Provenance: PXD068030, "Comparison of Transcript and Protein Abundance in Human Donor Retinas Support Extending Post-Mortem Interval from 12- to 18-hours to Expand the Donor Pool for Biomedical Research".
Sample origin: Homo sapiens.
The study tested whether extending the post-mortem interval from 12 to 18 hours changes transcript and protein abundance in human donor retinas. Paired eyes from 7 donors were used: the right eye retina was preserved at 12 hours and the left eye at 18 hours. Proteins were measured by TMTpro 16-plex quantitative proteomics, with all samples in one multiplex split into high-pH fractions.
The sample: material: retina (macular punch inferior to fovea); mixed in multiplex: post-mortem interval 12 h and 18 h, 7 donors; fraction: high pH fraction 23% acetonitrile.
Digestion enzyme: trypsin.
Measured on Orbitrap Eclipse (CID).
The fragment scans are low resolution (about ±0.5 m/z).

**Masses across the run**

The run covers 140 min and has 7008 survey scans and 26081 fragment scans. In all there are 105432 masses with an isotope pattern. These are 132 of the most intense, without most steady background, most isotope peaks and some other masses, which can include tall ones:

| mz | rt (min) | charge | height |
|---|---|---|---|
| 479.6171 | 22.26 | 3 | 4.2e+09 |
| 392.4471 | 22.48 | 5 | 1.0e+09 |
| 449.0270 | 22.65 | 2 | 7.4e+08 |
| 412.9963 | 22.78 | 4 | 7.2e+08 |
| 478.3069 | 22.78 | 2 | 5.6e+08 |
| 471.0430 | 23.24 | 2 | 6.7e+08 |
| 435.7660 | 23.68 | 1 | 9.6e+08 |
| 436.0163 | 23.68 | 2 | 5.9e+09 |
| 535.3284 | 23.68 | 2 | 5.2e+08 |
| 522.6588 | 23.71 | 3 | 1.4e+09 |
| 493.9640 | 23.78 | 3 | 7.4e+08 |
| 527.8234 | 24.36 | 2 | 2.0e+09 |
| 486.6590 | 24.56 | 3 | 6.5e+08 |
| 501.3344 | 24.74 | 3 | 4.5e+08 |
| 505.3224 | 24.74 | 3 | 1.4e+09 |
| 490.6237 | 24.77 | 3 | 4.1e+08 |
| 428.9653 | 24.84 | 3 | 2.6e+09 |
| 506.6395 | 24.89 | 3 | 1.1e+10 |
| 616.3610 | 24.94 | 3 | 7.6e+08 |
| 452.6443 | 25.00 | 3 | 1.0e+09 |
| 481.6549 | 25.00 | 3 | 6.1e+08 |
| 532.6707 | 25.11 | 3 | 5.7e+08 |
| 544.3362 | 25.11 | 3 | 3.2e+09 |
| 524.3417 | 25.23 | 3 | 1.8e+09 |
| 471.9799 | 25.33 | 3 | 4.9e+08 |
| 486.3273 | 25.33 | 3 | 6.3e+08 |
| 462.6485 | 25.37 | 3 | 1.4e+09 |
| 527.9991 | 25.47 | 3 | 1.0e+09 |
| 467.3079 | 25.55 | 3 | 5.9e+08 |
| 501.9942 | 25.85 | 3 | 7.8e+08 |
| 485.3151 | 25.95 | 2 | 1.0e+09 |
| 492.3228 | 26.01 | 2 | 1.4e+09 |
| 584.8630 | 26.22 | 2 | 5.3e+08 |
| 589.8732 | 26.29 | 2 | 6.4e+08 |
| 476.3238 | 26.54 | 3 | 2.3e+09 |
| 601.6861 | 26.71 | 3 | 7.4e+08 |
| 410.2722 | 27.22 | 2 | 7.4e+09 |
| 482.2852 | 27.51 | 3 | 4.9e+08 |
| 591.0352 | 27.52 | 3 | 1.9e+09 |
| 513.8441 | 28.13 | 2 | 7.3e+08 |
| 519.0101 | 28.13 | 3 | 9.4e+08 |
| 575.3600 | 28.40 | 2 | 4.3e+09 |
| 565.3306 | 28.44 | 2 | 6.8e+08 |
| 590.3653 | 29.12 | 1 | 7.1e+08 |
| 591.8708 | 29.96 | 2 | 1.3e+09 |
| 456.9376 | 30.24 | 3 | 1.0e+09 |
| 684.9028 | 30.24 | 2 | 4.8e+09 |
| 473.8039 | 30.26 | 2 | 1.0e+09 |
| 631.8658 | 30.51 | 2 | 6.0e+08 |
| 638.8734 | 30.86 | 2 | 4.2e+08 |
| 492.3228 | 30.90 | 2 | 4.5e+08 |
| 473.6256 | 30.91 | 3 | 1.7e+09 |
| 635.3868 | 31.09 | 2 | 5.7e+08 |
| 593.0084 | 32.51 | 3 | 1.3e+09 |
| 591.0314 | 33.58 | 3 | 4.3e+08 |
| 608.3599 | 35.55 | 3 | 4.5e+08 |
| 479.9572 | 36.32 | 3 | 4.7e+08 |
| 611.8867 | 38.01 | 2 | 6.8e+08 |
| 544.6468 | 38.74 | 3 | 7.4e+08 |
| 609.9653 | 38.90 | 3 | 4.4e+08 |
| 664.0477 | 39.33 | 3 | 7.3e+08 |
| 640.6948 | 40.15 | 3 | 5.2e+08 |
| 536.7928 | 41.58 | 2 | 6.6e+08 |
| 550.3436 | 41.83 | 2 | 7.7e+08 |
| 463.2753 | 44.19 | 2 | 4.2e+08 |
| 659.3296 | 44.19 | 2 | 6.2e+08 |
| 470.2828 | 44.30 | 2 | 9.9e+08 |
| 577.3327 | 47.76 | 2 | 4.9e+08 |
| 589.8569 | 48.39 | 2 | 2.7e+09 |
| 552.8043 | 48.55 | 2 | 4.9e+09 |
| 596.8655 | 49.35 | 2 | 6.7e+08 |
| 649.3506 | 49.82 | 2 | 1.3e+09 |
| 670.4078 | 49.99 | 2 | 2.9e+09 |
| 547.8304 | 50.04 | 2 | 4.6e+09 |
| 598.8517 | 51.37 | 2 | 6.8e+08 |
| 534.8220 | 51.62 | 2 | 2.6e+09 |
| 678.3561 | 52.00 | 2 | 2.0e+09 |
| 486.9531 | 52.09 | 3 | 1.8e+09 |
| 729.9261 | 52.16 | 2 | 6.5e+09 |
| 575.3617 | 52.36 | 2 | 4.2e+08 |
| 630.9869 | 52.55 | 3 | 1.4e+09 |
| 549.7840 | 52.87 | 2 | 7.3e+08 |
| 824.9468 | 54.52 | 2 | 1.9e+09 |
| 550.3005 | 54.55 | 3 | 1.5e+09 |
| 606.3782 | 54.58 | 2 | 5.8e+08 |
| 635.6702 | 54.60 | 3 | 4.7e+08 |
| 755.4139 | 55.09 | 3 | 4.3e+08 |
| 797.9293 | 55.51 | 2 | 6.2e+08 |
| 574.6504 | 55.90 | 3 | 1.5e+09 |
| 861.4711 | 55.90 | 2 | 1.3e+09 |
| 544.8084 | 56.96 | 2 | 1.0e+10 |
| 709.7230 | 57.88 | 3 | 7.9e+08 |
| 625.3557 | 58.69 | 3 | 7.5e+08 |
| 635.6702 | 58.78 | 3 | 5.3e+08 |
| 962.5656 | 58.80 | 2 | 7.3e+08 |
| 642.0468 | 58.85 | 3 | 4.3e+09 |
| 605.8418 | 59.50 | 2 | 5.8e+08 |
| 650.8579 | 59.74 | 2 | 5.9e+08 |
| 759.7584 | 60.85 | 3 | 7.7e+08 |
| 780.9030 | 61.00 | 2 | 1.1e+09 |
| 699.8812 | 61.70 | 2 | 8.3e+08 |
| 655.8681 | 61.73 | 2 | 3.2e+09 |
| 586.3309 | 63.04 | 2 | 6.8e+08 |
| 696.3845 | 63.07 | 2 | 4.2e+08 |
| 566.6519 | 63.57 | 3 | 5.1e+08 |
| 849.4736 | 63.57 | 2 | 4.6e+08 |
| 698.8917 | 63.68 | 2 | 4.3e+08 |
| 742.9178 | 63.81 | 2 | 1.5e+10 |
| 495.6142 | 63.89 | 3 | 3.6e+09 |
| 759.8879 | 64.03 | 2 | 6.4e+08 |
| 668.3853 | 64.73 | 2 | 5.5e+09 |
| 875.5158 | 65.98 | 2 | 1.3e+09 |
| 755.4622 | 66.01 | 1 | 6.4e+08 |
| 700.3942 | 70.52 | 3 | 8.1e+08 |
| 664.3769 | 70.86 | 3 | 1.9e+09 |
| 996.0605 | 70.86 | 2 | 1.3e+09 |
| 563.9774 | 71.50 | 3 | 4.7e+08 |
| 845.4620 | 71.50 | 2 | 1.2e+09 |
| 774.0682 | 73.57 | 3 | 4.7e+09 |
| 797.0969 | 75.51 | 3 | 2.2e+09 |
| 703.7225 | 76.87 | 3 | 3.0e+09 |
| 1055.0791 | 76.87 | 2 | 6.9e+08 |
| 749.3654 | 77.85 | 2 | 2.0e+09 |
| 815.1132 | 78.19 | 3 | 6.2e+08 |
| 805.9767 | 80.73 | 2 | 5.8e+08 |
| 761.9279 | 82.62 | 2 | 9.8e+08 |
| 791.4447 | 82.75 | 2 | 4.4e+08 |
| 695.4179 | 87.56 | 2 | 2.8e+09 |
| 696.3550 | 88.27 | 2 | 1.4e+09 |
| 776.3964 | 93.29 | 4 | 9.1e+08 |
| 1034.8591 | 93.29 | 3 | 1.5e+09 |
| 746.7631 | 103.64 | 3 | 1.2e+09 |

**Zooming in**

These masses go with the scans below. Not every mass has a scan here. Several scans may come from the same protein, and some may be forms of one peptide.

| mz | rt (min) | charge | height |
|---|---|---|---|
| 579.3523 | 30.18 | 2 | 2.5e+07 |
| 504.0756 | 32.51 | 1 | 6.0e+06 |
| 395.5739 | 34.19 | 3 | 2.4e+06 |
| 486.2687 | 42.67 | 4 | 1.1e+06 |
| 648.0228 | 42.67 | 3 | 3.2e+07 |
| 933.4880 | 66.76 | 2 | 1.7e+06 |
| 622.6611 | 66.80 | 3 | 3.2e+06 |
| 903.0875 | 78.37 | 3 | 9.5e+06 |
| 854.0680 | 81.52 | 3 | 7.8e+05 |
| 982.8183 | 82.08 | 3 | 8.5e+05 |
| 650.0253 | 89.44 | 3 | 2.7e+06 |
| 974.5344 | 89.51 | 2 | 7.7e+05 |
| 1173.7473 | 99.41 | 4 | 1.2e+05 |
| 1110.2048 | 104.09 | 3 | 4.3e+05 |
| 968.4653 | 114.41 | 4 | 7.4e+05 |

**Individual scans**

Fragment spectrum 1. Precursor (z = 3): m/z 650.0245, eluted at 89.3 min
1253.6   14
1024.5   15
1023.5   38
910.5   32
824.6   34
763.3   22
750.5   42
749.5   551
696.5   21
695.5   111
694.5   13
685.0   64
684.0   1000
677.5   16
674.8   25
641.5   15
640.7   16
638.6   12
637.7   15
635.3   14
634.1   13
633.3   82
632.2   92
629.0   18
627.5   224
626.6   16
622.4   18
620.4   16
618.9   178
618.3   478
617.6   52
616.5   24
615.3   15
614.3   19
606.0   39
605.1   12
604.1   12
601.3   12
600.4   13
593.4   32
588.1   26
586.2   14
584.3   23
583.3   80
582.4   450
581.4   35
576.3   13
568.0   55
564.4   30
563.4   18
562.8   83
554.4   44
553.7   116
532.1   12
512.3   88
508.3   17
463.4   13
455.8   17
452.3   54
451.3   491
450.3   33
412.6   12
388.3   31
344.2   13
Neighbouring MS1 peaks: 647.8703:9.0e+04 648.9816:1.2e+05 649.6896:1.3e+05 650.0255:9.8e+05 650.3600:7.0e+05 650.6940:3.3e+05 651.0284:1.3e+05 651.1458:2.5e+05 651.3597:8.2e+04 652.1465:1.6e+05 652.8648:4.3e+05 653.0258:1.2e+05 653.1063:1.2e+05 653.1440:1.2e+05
Proposed peptide: [TMTpro]-EDDVFLTELMK[TMTpro] (prob. 0.99)
From: Rabankyrin-5 (ANKFY1, Q9P2R3)
Labelled peaks:
mz,ion
684.0,b9(2+)
749.5,b10(2+)
451.3,y1
618.3,b8-H2O(2+)
582.4,y2
627.5,b8(2+)
553.7,b7-H2O(2+)
695.5,y3
512.3,b6(2+)
562.8,b7(2+)
583.3,y2 iso1
452.3,y1 iso1
1023.5,b6
824.6,y4
910.5,b5
593.4,y7(2+)
564.4,y2-H2O
674.8,b9-H2O(2+)
763.3,b4
696.5,y3 iso1
1024.5,b6 iso1

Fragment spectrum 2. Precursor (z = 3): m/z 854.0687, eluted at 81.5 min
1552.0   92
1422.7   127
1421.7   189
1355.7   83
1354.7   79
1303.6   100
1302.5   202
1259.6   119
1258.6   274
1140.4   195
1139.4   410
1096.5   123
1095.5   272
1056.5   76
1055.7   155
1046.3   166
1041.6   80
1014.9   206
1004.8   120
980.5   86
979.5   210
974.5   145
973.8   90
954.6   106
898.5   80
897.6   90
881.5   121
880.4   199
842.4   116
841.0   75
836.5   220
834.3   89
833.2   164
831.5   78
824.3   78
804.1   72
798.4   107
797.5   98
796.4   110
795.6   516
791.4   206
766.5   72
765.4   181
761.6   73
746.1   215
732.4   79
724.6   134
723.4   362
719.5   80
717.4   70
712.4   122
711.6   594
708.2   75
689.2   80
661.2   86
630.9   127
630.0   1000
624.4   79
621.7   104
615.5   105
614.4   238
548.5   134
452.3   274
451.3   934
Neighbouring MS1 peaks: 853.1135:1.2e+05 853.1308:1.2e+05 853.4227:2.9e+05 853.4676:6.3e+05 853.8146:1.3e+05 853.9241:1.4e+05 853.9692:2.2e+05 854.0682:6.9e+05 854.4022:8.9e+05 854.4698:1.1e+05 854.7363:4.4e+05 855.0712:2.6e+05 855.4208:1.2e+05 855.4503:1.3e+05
Proposed peptide: [TMTpro]-FTAVEDQYYC[Carbamidomethyl]VDC[Trioxidation]YK[TMTpro] (prob. 0.90)
From: Isoform 1 of Four and a half LIM domains protein 1 (FHL1, Q13642-1) (or a close relative)
Labelled peaks:
mz,ion
630.0,b8(2+)
451.3,y1
711.6,b9(2+)
1139.4,y6
723.4,b4
1258.6,b8
1095.5,b7
614.4,y2
979.5,y5
791.4,b10(2+)
1302.5,y7
880.4,y4
1140.4,y6 iso1
1421.7,b9
765.4,y3
1055.7,b14(2+)
548.5,b7(2+)
1422.7,b9 iso1
1096.5,b7 iso1
881.5,y4 iso1
1004.8,y13(2+)
1259.6,b8 iso1
615.5,y2 iso1
1303.6,y7 iso1
973.8,b13(2+)
980.5,y5 iso1
624.4,b3
841.0,b11(2+)
766.5,y3 iso1

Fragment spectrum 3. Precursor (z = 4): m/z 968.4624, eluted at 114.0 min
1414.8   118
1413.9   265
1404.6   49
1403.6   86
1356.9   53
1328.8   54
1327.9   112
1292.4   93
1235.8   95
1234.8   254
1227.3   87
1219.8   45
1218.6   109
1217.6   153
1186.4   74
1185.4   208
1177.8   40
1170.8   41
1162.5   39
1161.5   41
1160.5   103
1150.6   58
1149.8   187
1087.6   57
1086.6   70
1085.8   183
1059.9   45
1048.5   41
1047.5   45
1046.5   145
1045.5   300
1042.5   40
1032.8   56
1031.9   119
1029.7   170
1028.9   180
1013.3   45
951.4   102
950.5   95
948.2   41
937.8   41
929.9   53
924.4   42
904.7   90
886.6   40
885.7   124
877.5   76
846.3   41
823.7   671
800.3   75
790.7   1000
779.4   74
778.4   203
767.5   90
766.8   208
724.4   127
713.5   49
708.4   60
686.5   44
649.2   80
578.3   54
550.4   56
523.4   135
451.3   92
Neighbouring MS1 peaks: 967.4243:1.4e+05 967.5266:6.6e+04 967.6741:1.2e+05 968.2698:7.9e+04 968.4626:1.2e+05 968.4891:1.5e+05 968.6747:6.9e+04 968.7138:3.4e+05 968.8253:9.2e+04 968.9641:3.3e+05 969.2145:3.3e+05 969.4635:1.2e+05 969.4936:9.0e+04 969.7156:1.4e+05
Proposed peptide: [TMTpro]-EPATMSWLEENVHEVLQAVDAGDPAVEAC[Carbamidomethyl]ENR (prob. 0.90)
From: Ribosome quality control complex subunit TCF25 (TCF25, Q9BQ70)
Labelled peaks:
mz,ion
1045.5,y9
1413.9,b23(2+)
1234.8,b19(2+)
1185.4,b18(2+)
778.4,y6
1149.8,b17(2+)
1085.8,b16(2+)
1217.6,y11
1046.5,y9 iso1
523.4,y9(2+)
1327.9,b21(2+)
1218.6,y11 iso1
1160.5,y10
1292.4,b20(2+)
1403.6,y13
649.2,y5
877.5,y7
779.4,y6 iso1
578.3,y4
1404.6,y13 iso1
1161.5,y10 iso1

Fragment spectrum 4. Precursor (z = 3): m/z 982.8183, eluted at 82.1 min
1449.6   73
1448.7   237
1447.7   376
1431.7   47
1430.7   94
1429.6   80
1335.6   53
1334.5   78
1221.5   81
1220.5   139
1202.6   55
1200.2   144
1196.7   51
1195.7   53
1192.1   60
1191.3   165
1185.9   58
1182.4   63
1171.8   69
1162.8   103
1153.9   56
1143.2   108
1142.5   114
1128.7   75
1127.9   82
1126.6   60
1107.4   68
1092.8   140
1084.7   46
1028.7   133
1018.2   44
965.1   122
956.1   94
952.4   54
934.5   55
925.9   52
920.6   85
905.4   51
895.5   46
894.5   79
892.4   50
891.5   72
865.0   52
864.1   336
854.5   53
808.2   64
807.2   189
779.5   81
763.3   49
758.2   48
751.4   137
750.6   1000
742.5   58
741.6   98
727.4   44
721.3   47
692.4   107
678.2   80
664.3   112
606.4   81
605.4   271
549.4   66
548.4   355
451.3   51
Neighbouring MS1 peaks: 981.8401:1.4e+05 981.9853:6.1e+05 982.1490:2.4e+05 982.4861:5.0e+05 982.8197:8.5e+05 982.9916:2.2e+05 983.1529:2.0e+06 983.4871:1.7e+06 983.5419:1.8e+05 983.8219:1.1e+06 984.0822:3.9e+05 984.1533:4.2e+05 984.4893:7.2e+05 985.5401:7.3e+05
Proposed peptide: C[Carbamidomethyl]ELSSSVQTDINLPYLTMDSSGPK[TMTpro] (prob. 0.99)
From: Stress-70 protein, mitochondrial (HSPA9, P38646)
Labelled peaks:
mz,ion
750.6,y11(2+)
1447.7,b13
548.4,y2
864.1,y13(2+)
605.4,y3
1448.7,b13 iso1
807.2,y12(2+)
1191.3,b22-H2O(2+)
1200.2,b22(2+)
1092.8,y17(2+)
1220.5,b11
1028.7,y16(2+)
1142.5,y18(2+)
664.3,b6
692.4,y4
1162.8,b21-H2O(2+)
1430.7,b13-NH3
920.6,y14(2+)
1127.9,b20(2+)
779.5,y5
1221.5,b11 iso1
606.4,y3 iso1
1429.6,b13-H2O
894.5,y6
1334.5,b12
891.5,b8
1107.4,b10
549.4,y2 iso1
1126.6,y8
1202.6,b11-H2O
952.4,b17-H2O(2+)
854.5,b15(2+)
1335.6,b12 iso1
451.3,y1
892.4,b8 iso1
763.3,b7
1431.7,b13-NH3 iso1
895.5,y6 iso1

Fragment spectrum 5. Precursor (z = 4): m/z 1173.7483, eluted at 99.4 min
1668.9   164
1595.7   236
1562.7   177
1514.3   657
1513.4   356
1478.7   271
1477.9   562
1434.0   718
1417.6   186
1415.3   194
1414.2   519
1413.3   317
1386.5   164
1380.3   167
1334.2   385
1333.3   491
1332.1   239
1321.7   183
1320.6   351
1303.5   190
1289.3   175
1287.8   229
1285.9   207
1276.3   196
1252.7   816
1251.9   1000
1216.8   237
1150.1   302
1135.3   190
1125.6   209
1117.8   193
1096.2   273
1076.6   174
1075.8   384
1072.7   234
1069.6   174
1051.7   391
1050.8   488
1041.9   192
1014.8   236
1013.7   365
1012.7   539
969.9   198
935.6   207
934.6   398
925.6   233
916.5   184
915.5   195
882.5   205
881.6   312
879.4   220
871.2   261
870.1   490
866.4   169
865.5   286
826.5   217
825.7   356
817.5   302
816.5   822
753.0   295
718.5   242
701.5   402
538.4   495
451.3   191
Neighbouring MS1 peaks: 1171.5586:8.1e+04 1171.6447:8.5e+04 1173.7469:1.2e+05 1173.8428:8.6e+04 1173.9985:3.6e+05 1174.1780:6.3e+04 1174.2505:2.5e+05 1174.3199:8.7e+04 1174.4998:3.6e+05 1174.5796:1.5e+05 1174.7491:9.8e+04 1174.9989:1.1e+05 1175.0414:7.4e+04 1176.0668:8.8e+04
Proposed peptide: [TMTpro]-QLGDFFGM[Oxidation]SNSYAEC[Carbamidomethyl]YPATMDDMAVDS[Phospho]DEEVDYSK[TMTpro] (prob. 0.35); or [TMTpro]-QLGDFFGM[Oxidation]SNSYAEC[Carbamidomethyl]YPAT[Phospho]MDDMAVDSDEEVDYSK[TMTpro] (prob. 0.25); or [TMTpro]-QLGDFFGM[Oxidation]SNS[Phospho]YAEC[Carbamidomethyl]YPATMDDMAVDSDEEVDYSK[TMTpro] (prob. 0.10); or [TMTpro]-QLGDFFGMSNSYAEC[Carbamidomethyl]YPATMDDM[Oxidation]AVDS[Phospho]DEEVDYSK[TMTpro] (prob. 0.05)
The doubt is over which residue is modified.
From: Protein Red (IK, Q13123), if the peptide is right
Labelled peaks (best match):
mz,ion
1251.9,y19(2+)
816.5,y4
1477.9,y22(2+)
1012.7,b6
538.4,y2
1333.3,y20(2+)
701.5,y3
1013.7,b6 iso1
1513.4,y23(2+)
1413.3,y21(2+)
817.5,y4 iso1
753.0,b11(2+)
865.5,b5
1096.2,b16(2+)
718.5,b4
1216.8,b8
915.5,y5
451.3,y1
1303.5,b9
1417.6,b10
1069.6,b7
866.4,b5 iso1

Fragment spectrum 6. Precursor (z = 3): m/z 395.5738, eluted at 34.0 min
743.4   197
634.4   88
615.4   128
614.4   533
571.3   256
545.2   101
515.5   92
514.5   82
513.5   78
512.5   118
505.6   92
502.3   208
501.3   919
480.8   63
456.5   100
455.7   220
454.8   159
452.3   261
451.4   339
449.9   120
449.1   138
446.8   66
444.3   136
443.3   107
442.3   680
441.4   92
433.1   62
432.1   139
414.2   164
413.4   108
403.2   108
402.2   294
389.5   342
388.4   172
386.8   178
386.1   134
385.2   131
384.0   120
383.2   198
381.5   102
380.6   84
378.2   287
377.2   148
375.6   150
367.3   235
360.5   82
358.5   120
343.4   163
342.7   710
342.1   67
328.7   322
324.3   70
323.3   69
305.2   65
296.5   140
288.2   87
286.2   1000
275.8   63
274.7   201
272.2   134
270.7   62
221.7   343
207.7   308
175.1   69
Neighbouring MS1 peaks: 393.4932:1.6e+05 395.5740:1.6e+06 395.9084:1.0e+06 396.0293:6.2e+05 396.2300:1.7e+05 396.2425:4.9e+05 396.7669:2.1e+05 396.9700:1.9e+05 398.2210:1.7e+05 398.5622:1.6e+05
Proposed peptide: [TMTpro]-HELVNIR (prob. 0.99)
From: Tudor domain-containing protein 7 (TDRD7, Q8NHU6)
Labelled peaks:
mz,ion
286.2,b2(2+)
501.3,y4
342.7,b3(2+)
442.3,b1
614.4,y5
221.7,b1(2+)
389.5,parent-H2O(3+)
402.2,y3
571.3,b2
502.3,y4 iso1
743.4,y6
385.2,y3-NH3
615.4,y5 iso1
403.2,y3 iso1
443.3,b1 iso1
288.2,y2
175.1,y1

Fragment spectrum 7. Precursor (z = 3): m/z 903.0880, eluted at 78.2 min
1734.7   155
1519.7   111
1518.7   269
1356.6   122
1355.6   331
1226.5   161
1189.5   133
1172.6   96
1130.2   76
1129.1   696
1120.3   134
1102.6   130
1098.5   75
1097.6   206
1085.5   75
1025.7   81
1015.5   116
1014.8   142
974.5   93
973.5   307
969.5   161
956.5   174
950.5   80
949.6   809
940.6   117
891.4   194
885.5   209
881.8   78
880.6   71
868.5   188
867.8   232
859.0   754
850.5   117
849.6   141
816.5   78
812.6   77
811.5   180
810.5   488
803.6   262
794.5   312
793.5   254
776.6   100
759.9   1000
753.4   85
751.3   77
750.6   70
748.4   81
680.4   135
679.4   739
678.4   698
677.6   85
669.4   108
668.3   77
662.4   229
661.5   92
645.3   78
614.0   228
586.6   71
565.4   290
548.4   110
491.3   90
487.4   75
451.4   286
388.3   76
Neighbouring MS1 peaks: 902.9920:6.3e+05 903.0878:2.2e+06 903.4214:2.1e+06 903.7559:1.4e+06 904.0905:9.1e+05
Proposed peptide: [TMTpro]-WDFDTQEEYSEYMNNK[TMTpro] (prob. 0.99)
From: Protein Red (IK, Q13123)
Labelled peaks:
mz,ion
759.9,b9(2+)
949.6,b12(2+)
859.0,b11-H2O(2+)
679.4,y3
678.4,b8(2+)
1129.1,b15(2+)
810.5,y4
1355.6,b8
794.5,b10-H2O(2+)
973.5,y5
565.4,y2
451.4,y1
1518.7,b9
803.6,b10(2+)
793.5,y4-NH3
867.8,b11(2+)
662.4,y3-NH3
614.0,b7(2+)
1097.6,b6
868.5,b4
811.5,y4 iso1
956.5,y5-NH3
969.5,b5
1226.5,b7
1734.7,b11
1014.8,b13(2+)
680.4,y3 iso1
1189.5,y7
1102.6,y6
1356.6,b8 iso1
940.6,b12-H2O(2+)
1519.7,b9 iso1
548.4,y2-NH3
669.4,b8-H2O(2+)
1172.6,y7-NH3
974.5,y5 iso1
661.5,y3-H2O
491.3,b1
753.4,b3
1085.5,y6-NH3
487.4,y5(2+)
1098.5,b6 iso1

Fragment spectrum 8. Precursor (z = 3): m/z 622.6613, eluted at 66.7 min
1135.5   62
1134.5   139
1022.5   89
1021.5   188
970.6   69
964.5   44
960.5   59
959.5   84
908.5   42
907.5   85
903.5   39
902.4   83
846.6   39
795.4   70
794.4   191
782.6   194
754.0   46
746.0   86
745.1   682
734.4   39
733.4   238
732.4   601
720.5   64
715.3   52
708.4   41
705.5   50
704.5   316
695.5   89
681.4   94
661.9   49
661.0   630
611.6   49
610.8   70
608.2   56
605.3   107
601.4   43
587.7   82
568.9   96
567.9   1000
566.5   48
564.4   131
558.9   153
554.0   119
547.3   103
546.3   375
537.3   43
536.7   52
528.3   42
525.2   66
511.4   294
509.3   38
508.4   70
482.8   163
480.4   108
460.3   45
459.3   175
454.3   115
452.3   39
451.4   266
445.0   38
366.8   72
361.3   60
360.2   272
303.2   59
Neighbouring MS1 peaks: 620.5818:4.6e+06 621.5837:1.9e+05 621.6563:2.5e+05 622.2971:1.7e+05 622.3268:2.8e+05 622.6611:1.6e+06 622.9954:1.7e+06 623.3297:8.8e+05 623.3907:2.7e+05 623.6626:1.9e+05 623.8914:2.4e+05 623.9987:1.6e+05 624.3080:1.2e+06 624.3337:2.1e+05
Proposed peptide: [TMTpro]-SAN[Deamidated]SELGGIWSVGQR (prob. 0.95)
From: COP9 signalosome complex subunit 8 (COPS8, Q99627)
Labelled peaks:
mz,ion
567.9,b9(2+)
745.1,b12-H2O(2+)
661.0,b10(2+)
732.4,y6
546.3,y5
704.5,b11(2+)
511.4,b8(2+)
360.2,y3
733.4,y6 iso1
782.6,b13(2+)
794.4,b5
1021.5,b8
459.3,y4
482.8,b7(2+)
558.9,b9-H2O(2+)
1134.5,b9
454.3,b6(2+)
480.4,y9(2+)
547.3,y5 iso1
695.5,b11-H2O(2+)
1022.5,b8 iso1
907.5,b6
959.5,y9
902.4,y8
366.8,y6(2+)
795.4,b5 iso1
1135.5,b9 iso1
361.3,y3 iso1
303.2,y2
960.5,y9 iso1
715.3,y6-NH3
754.0,b12(2+)
460.3,y4 iso1
964.5,b7
601.4,y11(2+)
908.5,b6 iso1
903.5,y8 iso1
846.6,b14(2+)

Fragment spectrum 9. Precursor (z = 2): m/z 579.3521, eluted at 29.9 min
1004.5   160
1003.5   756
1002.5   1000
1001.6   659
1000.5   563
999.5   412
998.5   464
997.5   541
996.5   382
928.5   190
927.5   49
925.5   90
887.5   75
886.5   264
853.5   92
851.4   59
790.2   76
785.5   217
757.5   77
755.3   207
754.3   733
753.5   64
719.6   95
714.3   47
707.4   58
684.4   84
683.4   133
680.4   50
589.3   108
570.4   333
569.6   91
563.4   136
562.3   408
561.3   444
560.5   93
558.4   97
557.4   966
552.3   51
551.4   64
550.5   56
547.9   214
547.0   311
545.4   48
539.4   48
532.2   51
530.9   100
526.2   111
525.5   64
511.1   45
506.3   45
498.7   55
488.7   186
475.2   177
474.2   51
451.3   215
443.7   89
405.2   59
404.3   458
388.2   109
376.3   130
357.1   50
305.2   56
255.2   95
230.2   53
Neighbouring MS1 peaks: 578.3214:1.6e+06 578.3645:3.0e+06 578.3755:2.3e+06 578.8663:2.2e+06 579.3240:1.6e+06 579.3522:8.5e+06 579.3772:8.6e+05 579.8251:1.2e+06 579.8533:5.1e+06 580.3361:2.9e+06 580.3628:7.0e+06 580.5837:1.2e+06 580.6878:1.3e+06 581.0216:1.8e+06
Proposed peptide: [TMTpro]-VAGGPVTPR (prob. 0.99)
From: Retinal rod rhodopsin-sensitive cGMP 3',5'-cyclic phosphodiesterase subunit gamma (PDE6G, P18545)
Labelled peaks:
mz,ion
754.3,y8
404.3,b1
570.4,parent-H2O(2+)
886.5,b7
785.5,b6
755.3,y8 iso1
475.2,b2
683.4,y7
376.3,a1
589.3,b4
255.2,y2-NH3
757.5,a6
887.5,b7 iso1
551.4,y5-H2O
405.2,b1 iso1
532.2,b3

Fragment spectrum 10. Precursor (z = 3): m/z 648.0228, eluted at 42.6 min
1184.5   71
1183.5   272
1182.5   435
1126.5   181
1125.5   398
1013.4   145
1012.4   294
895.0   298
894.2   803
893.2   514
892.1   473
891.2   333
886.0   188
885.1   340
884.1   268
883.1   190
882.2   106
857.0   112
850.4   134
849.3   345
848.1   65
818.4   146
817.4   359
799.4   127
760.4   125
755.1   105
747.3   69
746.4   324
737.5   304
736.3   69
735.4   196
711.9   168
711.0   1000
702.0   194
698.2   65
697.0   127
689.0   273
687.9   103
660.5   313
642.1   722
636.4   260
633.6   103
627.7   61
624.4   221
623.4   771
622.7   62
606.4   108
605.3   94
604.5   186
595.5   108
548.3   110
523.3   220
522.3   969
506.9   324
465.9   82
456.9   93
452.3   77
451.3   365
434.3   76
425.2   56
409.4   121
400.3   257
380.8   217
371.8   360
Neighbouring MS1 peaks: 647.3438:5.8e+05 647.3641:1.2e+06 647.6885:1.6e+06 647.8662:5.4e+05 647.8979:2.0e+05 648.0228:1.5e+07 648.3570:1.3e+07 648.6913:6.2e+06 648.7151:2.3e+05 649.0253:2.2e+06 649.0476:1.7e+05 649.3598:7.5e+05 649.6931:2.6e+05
Proposed peptide: [TMTpro]-ETAENYLGHTAK[TMTpro] (prob. 0.99)
From: Stress-70 protein, mitochondrial (HSPA9, P38646)
Labelled peaks:
mz,ion
711.0,b10(2+)
522.3,y2
623.4,y3
642.1,parent-H2O(3+)
1182.5,b8
1125.5,b7
451.3,y1
817.4,y5
849.3,b5
506.9,b6(2+)
746.4,b11(2+)
660.5,b9(2+)
1012.4,b6
1183.5,b8 iso1
624.4,y3 iso1
523.3,y2 iso1
380.8,y4(2+)
735.4,b4
604.5,y8(2+)
1126.5,b7 iso1
818.4,y5 iso1
1013.4,b6 iso1
850.4,b5 iso1
799.4,y5-H2O
760.4,y4
409.4,y5(2+)
606.4,b3 or y3-NH3
755.1,y11(2+)
465.9,y6(2+)
452.3,y1 iso1
736.3,b4 iso1
425.2,b5(2+)

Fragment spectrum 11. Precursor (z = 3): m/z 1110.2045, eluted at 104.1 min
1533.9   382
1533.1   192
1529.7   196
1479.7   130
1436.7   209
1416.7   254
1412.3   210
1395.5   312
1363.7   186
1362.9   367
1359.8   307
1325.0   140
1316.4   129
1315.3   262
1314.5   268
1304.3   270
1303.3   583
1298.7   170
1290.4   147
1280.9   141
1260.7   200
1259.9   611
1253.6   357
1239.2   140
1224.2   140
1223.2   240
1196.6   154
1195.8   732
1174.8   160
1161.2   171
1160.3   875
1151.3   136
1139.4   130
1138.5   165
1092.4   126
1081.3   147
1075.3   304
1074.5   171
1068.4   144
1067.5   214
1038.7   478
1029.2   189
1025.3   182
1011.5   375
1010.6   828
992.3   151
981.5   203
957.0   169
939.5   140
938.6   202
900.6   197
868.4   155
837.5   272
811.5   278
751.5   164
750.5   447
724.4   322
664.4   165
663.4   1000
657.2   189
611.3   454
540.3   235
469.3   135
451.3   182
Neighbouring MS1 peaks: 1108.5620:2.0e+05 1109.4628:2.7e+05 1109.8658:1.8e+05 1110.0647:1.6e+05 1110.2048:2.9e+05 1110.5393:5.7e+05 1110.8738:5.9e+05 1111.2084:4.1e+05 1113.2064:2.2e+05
Proposed peptide: [Acetyl]-AQVAGAALSQAGWYLSDEGIEAC[Carbamidomethyl]TSSPDK[TMTpro] (prob. 0.99)
From: Isoform 3 of Tudor domain-containing protein 3 (TDRD3, Q9H7E2-3)
Labelled peaks:
mz,ion
663.4,y3
1160.3,y18(2+)
1010.6,b11
1195.8,y19(2+)
1259.9,y20(2+)
1303.3,y21(2+)
1038.7,y16(2+)
611.3,b7
750.5,y4
1011.5,b11 iso1
1253.6,b13
724.4,b8
1395.5,y23(2+)
1359.8,y22(2+)
811.5,b9
837.5,y5
1416.7,b14
540.3,b6
1067.5,b12
938.6,y6
900.6,y14(2+)
1529.7,b15
451.3,y1
1298.7,y9
957.0,y15(2+)
664.4,y3 iso1
751.5,y4 iso1
1290.4,b25(2+)
1068.4,b12 iso1
469.3,b5

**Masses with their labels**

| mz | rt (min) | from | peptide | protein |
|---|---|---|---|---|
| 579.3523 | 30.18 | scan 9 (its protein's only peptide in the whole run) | [TMTpro]-VAGGPVTPR | PDE6G (rests on one peptide) |
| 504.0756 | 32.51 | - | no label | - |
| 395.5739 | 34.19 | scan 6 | [TMTpro]-HELVNIR | TDRD7 |
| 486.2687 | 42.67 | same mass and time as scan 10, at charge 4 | [TMTpro]-ETAENYLGHTAK[TMTpro] | HSPA9 |
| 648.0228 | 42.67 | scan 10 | [TMTpro]-ETAENYLGHTAK[TMTpro] | HSPA9 |
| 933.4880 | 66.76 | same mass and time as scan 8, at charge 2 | [TMTpro]-SAN[Deamidated]SELGGIWSVGQR | COPS8 |
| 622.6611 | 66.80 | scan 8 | [TMTpro]-SAN[Deamidated]SELGGIWSVGQR | COPS8 |
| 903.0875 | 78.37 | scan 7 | [TMTpro]-WDFDTQEEYSEYMNNK[TMTpro] | IK |
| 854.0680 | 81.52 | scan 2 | [TMTpro]-FTAVEDQYYC[Carbamidomethyl]VDC[Trioxidation]YK[TMTpro] | FHL1 (or a close relative) |
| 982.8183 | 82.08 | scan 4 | C[Carbamidomethyl]ELSSSVQTDINLPYLTMDSSGPK[TMTpro] | HSPA9 |
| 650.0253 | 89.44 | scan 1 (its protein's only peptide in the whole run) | [TMTpro]-EDDVFLTELMK[TMTpro] | ANKFY1 (rests on one peptide) |
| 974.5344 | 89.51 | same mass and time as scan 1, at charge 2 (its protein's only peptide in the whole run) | [TMTpro]-EDDVFLTELMK[TMTpro] | ANKFY1 (rests on one peptide) |
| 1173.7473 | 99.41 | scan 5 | [TMTpro]-QLGDFFGM[Oxidation]SNSYAEC[Carbamidomethyl]YPATMDDMAVDS[Phospho]DEEVDYSK[TMTpro] (only a guess) | IK, if the peptide is right |
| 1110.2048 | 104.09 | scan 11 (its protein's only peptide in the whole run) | [Acetyl]-AQVAGAALSQAGWYLSDEGIEAC[Carbamidomethyl]TSSPDK[TMTpro] | TDRD3 (rests on one peptide) |
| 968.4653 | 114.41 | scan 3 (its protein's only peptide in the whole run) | [TMTpro]-EPATMSWLEENVHEVLQAVDAGDPAVEAC[Carbamidomethyl]ENR | TCF25 (rests on one peptide) |

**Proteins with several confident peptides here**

- Scans 4 and 10: 2 peptides of Stress-70 protein, mitochondrial (HSPA9, P38646). These scans cover residues 176-187 and 317-340 of its 679 residues.